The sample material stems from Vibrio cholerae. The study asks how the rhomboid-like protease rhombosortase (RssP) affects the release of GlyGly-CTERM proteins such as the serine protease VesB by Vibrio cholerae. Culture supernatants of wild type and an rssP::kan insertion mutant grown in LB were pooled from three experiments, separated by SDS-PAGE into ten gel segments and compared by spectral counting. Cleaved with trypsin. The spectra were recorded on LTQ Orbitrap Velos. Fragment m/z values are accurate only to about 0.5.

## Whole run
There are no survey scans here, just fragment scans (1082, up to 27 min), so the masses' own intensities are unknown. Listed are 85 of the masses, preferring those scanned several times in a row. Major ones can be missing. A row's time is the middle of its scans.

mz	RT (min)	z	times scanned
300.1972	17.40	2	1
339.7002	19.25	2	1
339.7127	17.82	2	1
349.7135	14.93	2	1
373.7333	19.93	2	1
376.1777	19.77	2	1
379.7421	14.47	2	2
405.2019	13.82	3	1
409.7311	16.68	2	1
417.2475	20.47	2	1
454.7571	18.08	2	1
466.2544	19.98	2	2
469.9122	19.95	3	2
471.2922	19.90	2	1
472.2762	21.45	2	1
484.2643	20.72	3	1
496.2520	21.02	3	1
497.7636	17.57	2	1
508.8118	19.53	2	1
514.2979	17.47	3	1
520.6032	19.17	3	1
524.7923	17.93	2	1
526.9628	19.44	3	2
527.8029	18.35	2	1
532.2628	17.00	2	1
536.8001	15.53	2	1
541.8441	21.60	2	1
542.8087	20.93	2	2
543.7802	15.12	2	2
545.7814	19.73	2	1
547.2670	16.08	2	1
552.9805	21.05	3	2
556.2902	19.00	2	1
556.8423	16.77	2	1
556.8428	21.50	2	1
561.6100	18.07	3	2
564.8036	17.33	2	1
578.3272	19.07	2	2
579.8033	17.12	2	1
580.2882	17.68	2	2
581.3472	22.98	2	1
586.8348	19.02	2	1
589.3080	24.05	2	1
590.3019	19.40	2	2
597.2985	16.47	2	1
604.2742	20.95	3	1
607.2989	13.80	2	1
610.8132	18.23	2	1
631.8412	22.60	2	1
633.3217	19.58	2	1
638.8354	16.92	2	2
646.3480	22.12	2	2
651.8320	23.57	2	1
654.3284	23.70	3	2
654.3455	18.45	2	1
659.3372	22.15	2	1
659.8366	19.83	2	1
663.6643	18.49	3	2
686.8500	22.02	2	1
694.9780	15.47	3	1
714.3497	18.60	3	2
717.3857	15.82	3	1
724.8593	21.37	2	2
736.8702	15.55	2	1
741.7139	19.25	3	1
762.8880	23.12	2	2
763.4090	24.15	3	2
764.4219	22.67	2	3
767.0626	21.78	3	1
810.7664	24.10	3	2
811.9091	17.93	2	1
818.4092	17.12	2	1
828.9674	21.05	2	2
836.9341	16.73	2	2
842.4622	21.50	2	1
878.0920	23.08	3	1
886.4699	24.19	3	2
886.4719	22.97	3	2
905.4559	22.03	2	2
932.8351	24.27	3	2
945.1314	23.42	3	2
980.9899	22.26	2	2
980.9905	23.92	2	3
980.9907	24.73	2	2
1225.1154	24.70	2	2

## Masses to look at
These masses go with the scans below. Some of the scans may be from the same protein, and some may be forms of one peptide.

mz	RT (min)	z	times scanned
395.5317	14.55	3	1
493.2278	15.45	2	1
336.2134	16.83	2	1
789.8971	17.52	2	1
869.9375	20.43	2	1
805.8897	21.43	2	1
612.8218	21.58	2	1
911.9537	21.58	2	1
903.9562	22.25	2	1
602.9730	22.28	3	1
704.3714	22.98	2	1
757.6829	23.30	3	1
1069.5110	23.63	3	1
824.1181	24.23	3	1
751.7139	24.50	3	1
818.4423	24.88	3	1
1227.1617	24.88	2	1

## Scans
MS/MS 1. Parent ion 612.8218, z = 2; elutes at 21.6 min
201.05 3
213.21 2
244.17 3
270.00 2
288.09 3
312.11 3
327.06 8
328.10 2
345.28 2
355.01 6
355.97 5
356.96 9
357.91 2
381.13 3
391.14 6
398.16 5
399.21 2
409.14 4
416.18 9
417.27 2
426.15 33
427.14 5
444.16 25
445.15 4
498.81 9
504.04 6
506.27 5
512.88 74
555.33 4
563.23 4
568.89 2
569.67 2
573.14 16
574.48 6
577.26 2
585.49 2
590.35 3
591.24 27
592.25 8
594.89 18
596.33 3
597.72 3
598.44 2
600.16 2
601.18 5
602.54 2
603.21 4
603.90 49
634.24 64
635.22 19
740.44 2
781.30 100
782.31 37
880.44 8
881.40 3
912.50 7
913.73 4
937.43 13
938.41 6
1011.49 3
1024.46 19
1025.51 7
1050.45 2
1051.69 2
Peaks accounted for: 201.05 (b2+) | 270.00 (b3-H2O+) | 288.09 (b3+) | 327.06 (b4-H2O+) | 409.14 (y3+) | 416.18 (a5+) | 426.15 (b5-H2O+) | 427.14 (b5-H2O+ isotope) | 444.16 (b5+) | 445.15 (b5+ isotope) | 512.88 (y9++) | 563.23 (a6+) | 573.14 (b6-H2O+) | 591.24 (b6+) | 592.25 (b6+ isotope) | 603.90 (parent-H2O++) | 634.24 (y5+) | 635.22 (y5+ isotope) | 781.30 (y6+) | 782.31 (y6+ isotope) | 880.44 (y7+) | 881.40 (y7+ isotope) | 937.43 (y8+) | 938.41 (y8+ isotope) | 1024.46 (y9+) | 1025.51 (y9+ isotope) | 1050.45 (b10+)
Interpretation: SLSGVFPQSFR (0.99)

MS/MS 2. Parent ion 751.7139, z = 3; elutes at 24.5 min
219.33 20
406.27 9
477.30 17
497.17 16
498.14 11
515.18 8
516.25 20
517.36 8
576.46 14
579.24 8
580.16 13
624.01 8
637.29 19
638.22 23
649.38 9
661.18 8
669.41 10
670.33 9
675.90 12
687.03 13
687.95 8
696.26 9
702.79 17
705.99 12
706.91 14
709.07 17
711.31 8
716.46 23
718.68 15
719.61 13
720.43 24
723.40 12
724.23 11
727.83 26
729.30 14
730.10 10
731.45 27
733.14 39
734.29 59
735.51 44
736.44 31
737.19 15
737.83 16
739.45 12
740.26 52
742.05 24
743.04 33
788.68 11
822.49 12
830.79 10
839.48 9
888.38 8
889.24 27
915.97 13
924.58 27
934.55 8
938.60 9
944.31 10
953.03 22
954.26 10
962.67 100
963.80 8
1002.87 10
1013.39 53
Peaks accounted for: 406.27 (y4+) | 477.30 (y5+) | 576.46 (y6+) | 579.24 (b6-H2O+) | 716.46 (b14++) | 822.49 (y8+) | 839.48 (b8+ or b16++) | 889.24 (b17++) | 924.58 (b18++) | 938.60 (b9+) | 953.03 (b19++) | 962.67 (y19++) | 1013.39 (y20++)
Interpretation: DLTPVAEIVSDYGAFVVAGDSK (0.90)

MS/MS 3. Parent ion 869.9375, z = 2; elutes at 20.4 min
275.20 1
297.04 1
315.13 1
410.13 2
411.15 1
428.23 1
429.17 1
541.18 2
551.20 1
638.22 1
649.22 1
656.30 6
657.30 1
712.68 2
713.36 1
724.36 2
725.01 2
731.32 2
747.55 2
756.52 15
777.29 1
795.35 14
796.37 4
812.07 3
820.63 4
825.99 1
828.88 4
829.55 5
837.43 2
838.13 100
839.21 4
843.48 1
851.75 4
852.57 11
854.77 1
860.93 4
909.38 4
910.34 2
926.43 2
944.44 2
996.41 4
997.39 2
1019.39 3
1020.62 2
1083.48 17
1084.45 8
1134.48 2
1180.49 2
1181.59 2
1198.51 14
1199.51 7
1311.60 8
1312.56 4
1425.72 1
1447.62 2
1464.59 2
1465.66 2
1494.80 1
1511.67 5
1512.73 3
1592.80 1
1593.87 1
Peaks accounted for: 275.20 (y2+) | 551.20 (y4+) | 656.30 (b6+) | 657.30 (b6+ isotope) | 712.68 (y12++) | 747.55 (y13-H2O++) | 756.52 (y13++) | 795.35 (y6+) | 796.37 (y6+ isotope) | 820.63 (y14++) | 860.93 (parent-H2O++) | 909.38 (y7+) | 910.34 (y7+ isotope) | 944.44 (b9+) | 996.41 (y8+) | 997.39 (y8+ isotope) | 1083.48 (y9+) | 1084.45 (y9+ isotope) | 1198.51 (y10+) | 1199.51 (y10+ isotope) | 1311.60 (y11+) | 1312.56 (y11+ isotope) | 1464.59 (b13+) | 1465.66 (b13+ isotope) | 1511.67 (y13+) | 1512.73 (y13+ isotope)
Interpretation: VQSLLDSSNPFM[Oxidation]EKK (0.99)

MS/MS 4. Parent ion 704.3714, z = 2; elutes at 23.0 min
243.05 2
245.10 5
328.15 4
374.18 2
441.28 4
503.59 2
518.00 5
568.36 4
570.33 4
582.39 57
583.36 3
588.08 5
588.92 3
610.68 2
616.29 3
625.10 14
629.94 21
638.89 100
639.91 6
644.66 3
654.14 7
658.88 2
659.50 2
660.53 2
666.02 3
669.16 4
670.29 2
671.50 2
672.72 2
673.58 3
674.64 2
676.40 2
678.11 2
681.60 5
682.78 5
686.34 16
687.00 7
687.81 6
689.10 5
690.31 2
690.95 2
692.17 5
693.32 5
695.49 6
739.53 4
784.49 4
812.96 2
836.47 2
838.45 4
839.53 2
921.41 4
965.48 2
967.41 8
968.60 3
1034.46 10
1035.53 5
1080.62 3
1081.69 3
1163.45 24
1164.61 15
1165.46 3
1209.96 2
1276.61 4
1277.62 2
Peaks accounted for: 245.10 (y2+) | 328.15 (b3+) | 374.18 (y3+) | 441.28 (b4+) | 570.33 (b5+) | 582.39 (b10++) | 629.94 (b11-H2O++) | 638.89 (b11++) | 669.16 (b6+) | 670.29 (b6+ isotope) | 695.49 (parent-H2O++) | 838.45 (y7+) | 839.53 (y7+ isotope) | 921.41 (b8+) | 967.41 (y8+) | 968.60 (y8+ isotope) | 1034.46 (b9+) | 1035.53 (b9+ isotope) | 1080.62 (y9+) | 1081.69 (y9+ isotope) | 1163.45 (b10+) | 1164.61 (b10+ isotope) | 1276.61 (b11+) | 1277.62 (b11+ isotope)
Interpretation: TPEIEVDHIELL (0.99)

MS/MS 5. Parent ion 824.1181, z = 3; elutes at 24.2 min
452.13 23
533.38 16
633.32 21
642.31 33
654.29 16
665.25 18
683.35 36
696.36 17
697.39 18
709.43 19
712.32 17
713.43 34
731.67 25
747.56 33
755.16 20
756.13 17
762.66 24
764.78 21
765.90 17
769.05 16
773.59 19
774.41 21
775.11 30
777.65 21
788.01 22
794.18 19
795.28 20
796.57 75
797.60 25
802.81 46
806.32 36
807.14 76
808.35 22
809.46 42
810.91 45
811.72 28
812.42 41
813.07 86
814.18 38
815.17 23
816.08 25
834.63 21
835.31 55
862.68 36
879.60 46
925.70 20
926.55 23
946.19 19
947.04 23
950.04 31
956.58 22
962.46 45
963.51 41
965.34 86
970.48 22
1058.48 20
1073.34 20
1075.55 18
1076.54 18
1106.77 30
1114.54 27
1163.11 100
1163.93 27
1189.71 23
Peaks accounted for: 533.38 (y5+) | 642.31 (b13++) | 696.36 (b7-NH3+) | 713.43 (b7+) | 747.56 (y7+) | 755.16 (b15++) | 773.59 (y15++) | 834.63 (y8+) | 862.68 (b17++) | 879.60 (y17++) | 925.70 (b9+) | 962.46 (y9+) | 1075.55 (y10+) | 1163.11 (b23++)
Interpretation: QLDSVAVIVNSGVILQSDVDSALK (0.90)

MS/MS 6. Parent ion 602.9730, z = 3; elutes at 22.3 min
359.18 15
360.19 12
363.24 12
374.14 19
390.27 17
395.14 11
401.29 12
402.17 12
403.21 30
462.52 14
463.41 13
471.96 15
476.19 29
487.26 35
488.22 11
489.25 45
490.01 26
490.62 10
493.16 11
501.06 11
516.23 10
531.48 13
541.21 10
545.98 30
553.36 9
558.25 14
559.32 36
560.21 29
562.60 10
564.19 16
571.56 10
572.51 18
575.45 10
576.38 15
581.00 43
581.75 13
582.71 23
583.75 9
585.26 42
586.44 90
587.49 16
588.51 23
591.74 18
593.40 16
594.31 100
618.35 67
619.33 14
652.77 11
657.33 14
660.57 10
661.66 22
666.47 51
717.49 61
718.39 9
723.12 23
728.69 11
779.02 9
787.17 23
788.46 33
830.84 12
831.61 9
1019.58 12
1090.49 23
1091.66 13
Peaks accounted for: 363.24 (b3+) | 374.14 (y3+) | 476.19 (b4+) | 487.26 (y4+) | 488.22 (y4+ isotope) | 516.23 (b5-NH3+) | 545.98 (b11++) | 586.44 (b12-H2O++) | 618.35 (y5+) | 619.33 (y5+ isotope) | 666.47 (y13++) | 717.49 (y6+ or b14++) | 723.12 (y14++) | 787.17 (y15++) | 788.46 (y7+) | 830.84 (b16++) | 1090.49 (b11+) | 1091.66 (b11+ isotope)
Interpretation: SFQIGADNGEAVMLNIK (0.99)

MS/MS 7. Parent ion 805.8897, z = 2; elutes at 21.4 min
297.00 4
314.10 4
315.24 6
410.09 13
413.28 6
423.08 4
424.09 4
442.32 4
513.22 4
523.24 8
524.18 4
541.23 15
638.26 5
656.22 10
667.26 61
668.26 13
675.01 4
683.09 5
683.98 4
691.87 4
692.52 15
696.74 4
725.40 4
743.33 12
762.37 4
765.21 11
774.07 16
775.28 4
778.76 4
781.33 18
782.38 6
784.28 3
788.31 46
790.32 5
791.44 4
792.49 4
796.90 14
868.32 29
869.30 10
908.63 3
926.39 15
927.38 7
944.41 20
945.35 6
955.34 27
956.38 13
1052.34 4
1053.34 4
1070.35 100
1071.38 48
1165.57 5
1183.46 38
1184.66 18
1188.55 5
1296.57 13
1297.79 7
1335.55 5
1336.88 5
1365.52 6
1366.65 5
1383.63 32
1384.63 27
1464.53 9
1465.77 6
Relative to scan 3, this peptide measures about 128.10 Da lighter. Shared peaks include that scan's b6+, b9+ and b13+. Moved by the same mass: scan 3's y4+ to 423.08 (y3+ here), y6+ to 667.26 (y5+ here), y7+ to 781.33 (y6+ here), y8+ to 868.32 (y7+ here), y9+ to 955.34 (y8+ here).
Peaks accounted for: 297.00 (b3-H2O+) | 315.24 (b3+) | 410.09 (b4-H2O+) | 423.08 (y3+) | 513.22 (a5+) | 523.24 (b5-H2O+) | 541.23 (b5+) | 638.26 (b6-H2O+) | 656.22 (b6+) | 667.26 (y5+) | 668.26 (y5+ isotope) | 692.52 (y12++) | 725.40 (b7-H2O+) | 743.33 (b7+) | 781.33 (y6+) | 782.38 (y6+ isotope) | 796.90 (parent-H2O++) | 868.32 (y7+) | 869.30 (y7+ isotope) | 926.39 (b9-H2O+) | 944.41 (b9+) | 945.35 (b9+ isotope) | 955.34 (y8+) | 956.38 (y8+ isotope) | 1052.34 (y9-H2O+) | 1070.35 (y9+) | 1071.38 (y9+ isotope) | 1165.57 (y10-H2O+) | 1183.46 (y10+) | 1184.66 (y10+ isotope) | 1188.55 (b11+) | 1296.57 (y11+) | 1335.55 (b12+) | 1365.52 (y12-H2O+) | 1383.63 (y12+) | 1384.63 (y12+ isotope) | 1464.53 (b13+)
Interpretation: VQSLLDSSNPFM[Oxidation]EK (0.99)

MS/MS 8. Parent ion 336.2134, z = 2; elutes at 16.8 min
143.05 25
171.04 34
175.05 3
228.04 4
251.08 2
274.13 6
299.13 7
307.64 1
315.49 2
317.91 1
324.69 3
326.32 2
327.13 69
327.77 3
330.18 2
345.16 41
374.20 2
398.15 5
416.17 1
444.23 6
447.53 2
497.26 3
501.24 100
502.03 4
Peaks accounted for: 143.05 (a2+) | 171.04 (b2+) | 175.05 (y1+) | 228.04 (b3+) | 274.13 (y2+) | 345.16 (y3+) | 398.15 (b5+) | 444.23 (y4+) | 497.26 (b6+) | 501.24 (y5+)
Interpretation: GLGVAVR (0.95)

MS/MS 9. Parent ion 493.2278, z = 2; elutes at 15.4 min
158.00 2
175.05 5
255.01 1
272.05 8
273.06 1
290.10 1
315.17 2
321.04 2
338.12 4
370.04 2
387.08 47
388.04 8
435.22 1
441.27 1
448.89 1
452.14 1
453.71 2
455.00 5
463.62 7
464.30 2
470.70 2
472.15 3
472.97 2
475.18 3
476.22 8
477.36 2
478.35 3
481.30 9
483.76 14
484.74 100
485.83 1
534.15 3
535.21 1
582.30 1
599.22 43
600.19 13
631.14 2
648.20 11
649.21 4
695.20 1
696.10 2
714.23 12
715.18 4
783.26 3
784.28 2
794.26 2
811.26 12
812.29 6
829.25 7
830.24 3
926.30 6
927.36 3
Peaks accounted for: 158.00 (y1-NH3+) | 175.05 (y1+) | 272.05 (b2+) | 321.04 (y2-NH3+) | 338.12 (y2+) | 370.04 (b3-NH3+) | 387.08 (b3+) | 388.04 (b3+ isotope) | 452.14 (y3+) | 534.15 (b4+) | 535.21 (b4+ isotope) | 599.22 (y4+) | 600.19 (y4+ isotope) | 648.20 (b5+) | 649.21 (b5+ isotope) | 714.23 (y5+) | 715.18 (y5+ isotope) | 783.26 (a6+) | 811.26 (b6+) | 829.25 (y6+) | 830.24 (y6+ isotope)
Interpretation: RDDFNYR (0.99)

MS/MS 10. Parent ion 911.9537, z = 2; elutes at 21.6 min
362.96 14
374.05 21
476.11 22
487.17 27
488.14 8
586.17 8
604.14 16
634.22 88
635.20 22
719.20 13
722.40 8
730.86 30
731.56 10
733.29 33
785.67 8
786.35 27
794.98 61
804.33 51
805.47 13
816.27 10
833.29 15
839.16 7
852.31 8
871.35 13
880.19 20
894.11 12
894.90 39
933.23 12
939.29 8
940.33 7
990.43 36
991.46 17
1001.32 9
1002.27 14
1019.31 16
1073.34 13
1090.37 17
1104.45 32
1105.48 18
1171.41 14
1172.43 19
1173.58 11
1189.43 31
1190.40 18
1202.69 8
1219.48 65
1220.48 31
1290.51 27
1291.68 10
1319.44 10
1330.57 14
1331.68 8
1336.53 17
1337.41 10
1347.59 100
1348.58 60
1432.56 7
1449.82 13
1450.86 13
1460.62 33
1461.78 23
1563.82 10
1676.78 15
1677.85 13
Against scan 6, the neutral mass is about 16.00 Da heavier. The peaks in common include that scan's b3+, b4+, b11+, y3+ and y4+. Shifted by that mass, divided by the ion's charge: scan 6's y5+ to 634.22, y7+ to 804.33, y14++ to 730.86, y15++ to 794.98.
Peaks accounted for: 362.96 (b3+) | 374.05 (y3+) | 476.11 (b4+) | 487.17 (y4+) | 488.14 (y4+ isotope) | 586.17 (b6-H2O+) | 604.14 (b6+) | 634.22 (y5+) | 635.20 (y5+ isotope) | 719.20 (b7+) | 730.86 (y14++) | 733.29 (y6+) | 785.67 (y15-H2O++) | 786.35 (y7-H2O+) | 794.98 (y15++) | 804.33 (y7+) | 805.47 (y7+ isotope) | 816.27 (b8-NH3+) | 833.29 (b8+) | 990.43 (y9+) | 991.46 (y9+ isotope) | 1001.32 (b10-H2O+) | 1002.27 (b10-NH3+) | 1019.31 (b10+) | 1073.34 (b11-NH3+) | 1090.37 (b11+) | 1104.45 (y10+) | 1105.48 (y10+ isotope) | 1171.41 (b12-H2O+) | 1172.43 (b12-NH3+) | 1173.58 (b12-NH3+ isotope) | 1189.43 (b12+) | 1190.40 (b12+ isotope) | 1219.48 (y11+) | 1220.48 (y11+ isotope) | 1290.51 (y12+) | 1291.68 (y12+ isotope) | 1319.44 (b13-NH3+) | 1330.57 (y13-NH3+) | 1331.68 (y13-NH3+ isotope) | 1336.53 (b13+) | 1337.41 (b13+ isotope) | 1347.59 (y13+) | 1348.58 (y13+ isotope) | 1432.56 (b14-NH3+) | 1460.62 (y14+) | 1461.78 (y14+ isotope) | 1676.78 (b16+) | 1677.85 (b16+ isotope)
Interpretation: SFQIGADNGEAVM[Oxidation]LNIK (0.99)

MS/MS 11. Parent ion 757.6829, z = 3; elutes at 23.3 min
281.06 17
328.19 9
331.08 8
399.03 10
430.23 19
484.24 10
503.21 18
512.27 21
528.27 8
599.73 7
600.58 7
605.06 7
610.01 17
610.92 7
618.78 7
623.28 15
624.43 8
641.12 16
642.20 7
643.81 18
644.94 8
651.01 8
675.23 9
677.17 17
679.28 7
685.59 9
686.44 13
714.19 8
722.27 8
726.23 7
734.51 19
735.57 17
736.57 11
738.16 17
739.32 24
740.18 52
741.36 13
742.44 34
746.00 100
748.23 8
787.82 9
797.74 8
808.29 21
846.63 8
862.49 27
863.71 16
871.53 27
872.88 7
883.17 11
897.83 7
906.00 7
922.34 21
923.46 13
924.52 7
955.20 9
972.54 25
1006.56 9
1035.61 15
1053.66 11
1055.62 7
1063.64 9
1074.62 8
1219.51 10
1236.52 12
Peaks accounted for: 399.03 (b4-H2O+) | 512.27 (b5-H2O+) | 528.27 (b10-H2O++) | 599.73 (y10++) | 610.01 (b11-H2O++) | 618.78 (b11++) | 623.28 (y5+) | 624.43 (y5+ isotope) | 675.23 (b12++) | 742.44 (y13++) | 808.29 (y7+) | 871.53 (y15++) | 922.34 (y8+) | 923.46 (y8+ isotope) | 972.54 (b9+) | 1006.56 (b18++) | 1035.61 (y9+) | 1236.52 (b11+)
Interpretation: EGDDIEELATYINGQTDM[Oxidation]IK (0.90)

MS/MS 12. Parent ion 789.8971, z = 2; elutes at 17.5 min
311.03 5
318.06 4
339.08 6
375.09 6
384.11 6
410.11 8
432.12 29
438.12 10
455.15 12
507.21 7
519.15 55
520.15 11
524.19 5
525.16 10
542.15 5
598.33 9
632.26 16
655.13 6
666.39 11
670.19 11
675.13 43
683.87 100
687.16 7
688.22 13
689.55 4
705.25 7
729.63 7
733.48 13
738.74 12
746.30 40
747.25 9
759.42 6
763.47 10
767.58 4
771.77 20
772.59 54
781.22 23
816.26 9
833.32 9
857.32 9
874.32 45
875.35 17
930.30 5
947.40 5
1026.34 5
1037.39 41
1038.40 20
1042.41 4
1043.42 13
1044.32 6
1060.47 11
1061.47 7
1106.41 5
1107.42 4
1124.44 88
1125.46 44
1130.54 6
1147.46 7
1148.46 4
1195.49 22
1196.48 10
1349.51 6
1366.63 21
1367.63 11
Peaks accounted for: 318.06 (y4+) | 375.09 (y5+) | 384.11 (b4+) | 432.12 (y6+) | 438.12 (b5-NH3+) | 455.15 (b5+) | 519.15 (y7+) | 520.15 (y7+ isotope) | 524.19 (b6-H2O+) | 525.16 (b6-NH3+) | 542.15 (b6+) | 598.33 (y13++) | 632.26 (y8+) | 655.13 (y14++) | 683.87 (y15++) | 687.16 (b7-H2O+) | 688.22 (b7-NH3+) | 705.25 (b7+) | 733.48 (y16++) | 746.30 (y9+) | 747.25 (y9+ isotope) | 816.26 (b8-NH3+) | 833.32 (b8+) | 857.32 (y10-NH3+) | 874.32 (y10+) | 875.35 (y10+ isotope) | 930.30 (b9-NH3+) | 947.40 (b9+) | 1037.39 (y11+) | 1038.40 (y11+ isotope) | 1042.41 (b10-H2O+) | 1043.42 (b10-NH3+) | 1044.32 (b10-NH3+ isotope) | 1060.47 (b10+) | 1061.47 (b10+ isotope) | 1106.41 (y12-H2O+) | 1124.44 (y12+) | 1125.46 (y12+ isotope) | 1130.54 (b11-NH3+) | 1147.46 (b11+) | 1148.46 (b11+ isotope) | 1195.49 (y13+) | 1196.48 (y13+ isotope) | 1349.51 (y15-NH3+) | 1366.63 (y15+) | 1367.63 (y15+ isotope)
Interpretation: LVGNASYQNLSGGGGGK (0.99)

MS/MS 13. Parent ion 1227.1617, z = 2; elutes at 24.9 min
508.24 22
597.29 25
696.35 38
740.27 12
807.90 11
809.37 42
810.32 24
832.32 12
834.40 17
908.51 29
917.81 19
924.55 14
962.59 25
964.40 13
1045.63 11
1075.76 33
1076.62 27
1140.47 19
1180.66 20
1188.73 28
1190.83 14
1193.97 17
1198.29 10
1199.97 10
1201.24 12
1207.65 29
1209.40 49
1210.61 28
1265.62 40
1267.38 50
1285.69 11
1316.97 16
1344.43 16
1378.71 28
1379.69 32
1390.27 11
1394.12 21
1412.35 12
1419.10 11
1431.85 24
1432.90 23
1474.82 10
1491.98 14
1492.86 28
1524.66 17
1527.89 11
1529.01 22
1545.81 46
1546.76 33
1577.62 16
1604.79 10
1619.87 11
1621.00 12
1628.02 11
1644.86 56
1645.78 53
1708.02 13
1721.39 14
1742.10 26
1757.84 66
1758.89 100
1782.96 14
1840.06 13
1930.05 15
Relative to scan 5, this peptide measures about 17.02 Da lighter. The peaks in common include scan 5's y8+, y9+ and y10+. Shifted by that mass: scan 5's b7+ to 696.35, b9+ to 908.51.
Peaks accounted for: 508.24 (b5-H2O+) | 597.29 (b6+) | 696.35 (b7+) | 809.37 (b8+) | 810.32 (b8+ isotope) | 834.40 (y8+) | 908.51 (b9+) | 962.59 (y9+) | 1075.76 (y10+) | 1076.62 (y10+ isotope) | 1188.73 (y11+) | 1265.62 (b13+) | 1378.71 (b14+) | 1431.85 (y14+) | 1432.90 (y14+ isotope) | 1474.82 (b15-NH3+) | 1491.98 (b15+) | 1545.81 (y15+) | 1546.76 (y15+ isotope) | 1619.87 (b16+) | 1621.00 (b16+ isotope) | 1644.86 (y16+) | 1645.78 (y16+ isotope) | 1757.84 (y17+)
Interpretation: [Gln->pyro-Glu]-QLDSVAVIVNSGVILQSDVDSALK (0.90)

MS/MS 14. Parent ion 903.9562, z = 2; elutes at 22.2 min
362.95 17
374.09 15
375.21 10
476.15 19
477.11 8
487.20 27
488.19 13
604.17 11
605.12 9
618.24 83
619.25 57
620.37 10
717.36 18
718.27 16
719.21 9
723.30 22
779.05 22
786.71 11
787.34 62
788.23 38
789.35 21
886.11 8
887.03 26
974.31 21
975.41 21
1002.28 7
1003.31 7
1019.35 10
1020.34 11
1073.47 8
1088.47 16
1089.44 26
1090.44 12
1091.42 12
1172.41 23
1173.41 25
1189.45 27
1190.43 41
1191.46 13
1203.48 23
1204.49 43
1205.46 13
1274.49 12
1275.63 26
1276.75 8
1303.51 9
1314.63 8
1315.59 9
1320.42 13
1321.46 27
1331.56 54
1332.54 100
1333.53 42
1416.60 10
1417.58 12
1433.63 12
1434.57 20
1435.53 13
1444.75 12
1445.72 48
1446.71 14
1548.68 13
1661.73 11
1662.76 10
Same neutral mass as scan 6, at another charge and at about the same time. Recurring here: that scan's b3+, b4+, y3+, y4+, y5+ and y15++.
Peaks accounted for: 362.95 (b3+) | 374.09 (y3+) | 476.15 (b4+) | 487.20 (y4+) | 604.17 (b6+) | 618.24 (y5+) | 717.36 (y6+) | 719.21 (b7+) | 787.34 (y15++) | 974.31 (y9+) | 1002.28 (b10-NH3+) | 1019.35 (b10+) | 1088.47 (y10+) | 1172.41 (b12-NH3+) | 1189.45 (b12+) | 1203.48 (y11+) | 1274.49 (y12+) | 1303.51 (b13-NH3+) | 1320.42 (b13+) | 1331.56 (y13+) | 1416.60 (b14-NH3+) | 1433.63 (b14+) | 1444.75 (y14+)
Interpretation: SFQIGADNGEAVMLNIK (0.99)

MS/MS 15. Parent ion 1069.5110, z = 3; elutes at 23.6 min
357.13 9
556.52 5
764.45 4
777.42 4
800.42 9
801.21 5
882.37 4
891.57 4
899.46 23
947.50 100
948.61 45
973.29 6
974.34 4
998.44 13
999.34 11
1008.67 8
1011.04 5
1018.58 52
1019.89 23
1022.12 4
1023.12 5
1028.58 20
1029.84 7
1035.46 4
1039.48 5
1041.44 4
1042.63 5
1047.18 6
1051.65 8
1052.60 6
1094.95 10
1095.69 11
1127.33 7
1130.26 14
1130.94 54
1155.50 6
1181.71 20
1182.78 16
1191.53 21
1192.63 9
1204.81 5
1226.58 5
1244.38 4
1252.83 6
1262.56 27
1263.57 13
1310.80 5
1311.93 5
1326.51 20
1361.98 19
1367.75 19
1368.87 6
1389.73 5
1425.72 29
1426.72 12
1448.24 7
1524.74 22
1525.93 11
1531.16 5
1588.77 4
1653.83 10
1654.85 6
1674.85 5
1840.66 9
Peaks accounted for: 357.13 (y3+) | 777.42 (y14++) | 800.42 (b8+) | 891.57 (y16++) | 899.46 (b9+) | 947.50 (y8+) | 948.61 (y8+ isotope) | 1008.67 (y18++) | 1018.58 (y9+) | 1028.58 (b10+) | 1094.95 (b20++) | 1130.94 (b21++) | 1181.71 (y10+) | 1182.78 (y10+ isotope) | 1191.53 (b11+) | 1192.63 (b11+ isotope) | 1252.83 (b23++) | 1262.56 (b12+) | 1263.57 (b12+ isotope) | 1310.80 (y11+) | 1326.51 (b24++) | 1361.98 (b25++) | 1367.75 (y12+) | 1368.87 (y12+ isotope) | 1425.72 (b13+) | 1426.72 (b13+ isotope) | 1524.74 (b14+) | 1525.93 (b14+ isotope) | 1653.83 (b15+) | 1654.85 (b15+ isotope)
Interpretation: ALQGESDVVEYAYVEGEGEYAPFFAQPIK (0.99)

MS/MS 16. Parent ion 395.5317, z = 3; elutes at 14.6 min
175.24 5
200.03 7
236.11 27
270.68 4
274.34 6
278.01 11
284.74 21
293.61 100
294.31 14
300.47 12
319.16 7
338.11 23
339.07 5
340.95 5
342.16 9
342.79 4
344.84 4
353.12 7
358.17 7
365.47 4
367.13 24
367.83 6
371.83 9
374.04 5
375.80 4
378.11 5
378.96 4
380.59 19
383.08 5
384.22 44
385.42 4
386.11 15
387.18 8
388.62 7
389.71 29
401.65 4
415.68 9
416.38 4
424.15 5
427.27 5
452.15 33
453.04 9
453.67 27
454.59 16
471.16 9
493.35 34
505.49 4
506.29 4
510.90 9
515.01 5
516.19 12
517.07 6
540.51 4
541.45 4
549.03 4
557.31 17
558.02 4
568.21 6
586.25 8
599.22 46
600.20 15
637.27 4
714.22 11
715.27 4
Relative to scan 9, the neutral mass is about 199.13 Da heavier. The peaks in common include that scan's y2+, y3+, y4+ and y5+. Moved by the same mass: that scan's b2+ to 471.16 (b4+ here), b3+ to 586.25 (b5+ here).
Peaks accounted for: 200.03 (b2+) | 236.11 (b4++) | 284.74 (b5-H2O++) | 293.61 (b5++) | 300.47 (y4++) | 338.11 (y2+) | 367.13 (b6++) | 389.71 (parent-H2O+++) | 452.15 (y3+) | 453.04 (y3+ isotope) | 471.16 (b4+) | 493.35 (y7++) | 557.31 (y8++) | 586.25 (b5+) | 599.22 (y4+) | 600.20 (y4+ isotope) | 714.22 (y5+)
Interpretation: AKRDDFNYR (0.95)

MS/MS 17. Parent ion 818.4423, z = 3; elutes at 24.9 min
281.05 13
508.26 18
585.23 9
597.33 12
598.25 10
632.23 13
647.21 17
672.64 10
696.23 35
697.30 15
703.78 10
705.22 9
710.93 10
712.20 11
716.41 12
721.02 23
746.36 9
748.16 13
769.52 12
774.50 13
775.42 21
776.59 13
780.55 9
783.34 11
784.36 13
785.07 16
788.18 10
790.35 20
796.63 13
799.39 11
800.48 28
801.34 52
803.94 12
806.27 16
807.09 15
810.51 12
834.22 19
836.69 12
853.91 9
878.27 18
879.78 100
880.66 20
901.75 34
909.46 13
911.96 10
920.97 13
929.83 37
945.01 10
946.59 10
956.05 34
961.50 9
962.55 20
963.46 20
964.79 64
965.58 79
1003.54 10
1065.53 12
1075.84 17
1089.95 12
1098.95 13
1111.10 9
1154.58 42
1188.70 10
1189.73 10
Same neutral mass as scan 13, at another charge and at about the same time. Recurring here: scan 13's b6+, b7+, y8+, y9+ and y11+.
Peaks accounted for: 508.26 (b5-H2O+) | 597.33 (b6+) | 632.23 (y6+) | 696.23 (b7+) | 697.30 (b7+ isotope) | 716.41 (y14++) | 746.36 (b15++) | 801.34 (b16-H2O++) | 810.51 (b16++) | 834.22 (y8+) | 853.91 (b17++) | 879.78 (y17++) | 962.55 (y9+) | 964.79 (y19++) | 1154.58 (b23++) | 1188.70 (y11+)
Interpretation: [Gln->pyro-Glu]-QLDSVAVIVNSGVILQSDVDSALK (0.90)

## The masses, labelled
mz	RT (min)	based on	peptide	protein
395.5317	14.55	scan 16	AKRDDFNYR	grx
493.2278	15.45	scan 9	RDDFNYR	grx
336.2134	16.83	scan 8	GLGVAVR	flaC
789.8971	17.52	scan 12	LVGNASYQNLSGGGGGK	Tripartite tricarboxylate transporter substrate binding protein (A0A544BR90)
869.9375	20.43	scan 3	VQSLLDSSNPFM[Oxidation]EKK	NirD/YgiW/YdeI family stress tolerance protein (A0A544FWZ8)
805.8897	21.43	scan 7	VQSLLDSSNPFM[Oxidation]EK	NirD/YgiW/YdeI family stress tolerance protein (A0A544FWZ8)
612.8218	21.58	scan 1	SLSGVFPQSFR	Tripartite tricarboxylate transporter substrate binding protein (A0A544BR90)
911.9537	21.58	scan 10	SFQIGADNGEAVM[Oxidation]LNIK	flaC
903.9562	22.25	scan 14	SFQIGADNGEAVMLNIK	flaC
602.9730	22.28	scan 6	SFQIGADNGEAVMLNIK	flaC
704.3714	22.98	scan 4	TPEIEVDHIELL	NirD/YgiW/YdeI family stress tolerance protein (A0A544FWZ8)
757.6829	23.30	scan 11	EGDDIEELATYINGQTDM[Oxidation]IK	flaC
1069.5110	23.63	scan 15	ALQGESDVVEYAYVEGEGEYAPFFAQPIK	mdh
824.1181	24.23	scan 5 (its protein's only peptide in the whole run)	QLDSVAVIVNSGVILQSDVDSALK	surA (rests on one peptide)
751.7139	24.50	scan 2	DLTPVAEIVSDYGAFVVAGDSK	Tripartite tricarboxylate transporter substrate binding protein (A0A544BR90)
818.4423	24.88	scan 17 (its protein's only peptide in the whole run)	[Gln->pyro-Glu]-QLDSVAVIVNSGVILQSDVDSALK	surA (rests on one peptide)
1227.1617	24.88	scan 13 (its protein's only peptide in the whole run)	[Gln->pyro-Glu]-QLDSVAVIVNSGVILQSDVDSALK	surA (rests on one peptide)

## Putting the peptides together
- Scans 1, 2 and 12: 3 peptides of Tripartite tricarboxylate transporter substrate binding protein (FLM02_16635, A0A544BR90). These scans cover residues 58-74 and 101-133 of its 323 residues.
- Scans 3, 4 and 7: 3 peptides of NirD/YgiW/YdeI family stress tolerance protein (FLM02_08710, A0A544FWZ8). These scans cover residues 51-65 and 121-132 of its 132 residues.
- Scans 6, 8, 10, 11 and 14: 3 peptides of Flagellin C (flaC, P0C6C5). These scans cover residues 60-66, 146-162 and 215-234 of its 377 residues.
- Scans 9 and 16: 2 peptides of Glutaredoxin (grx, Q9KSW0). These scans cover residues 26-34 of its 87 residues.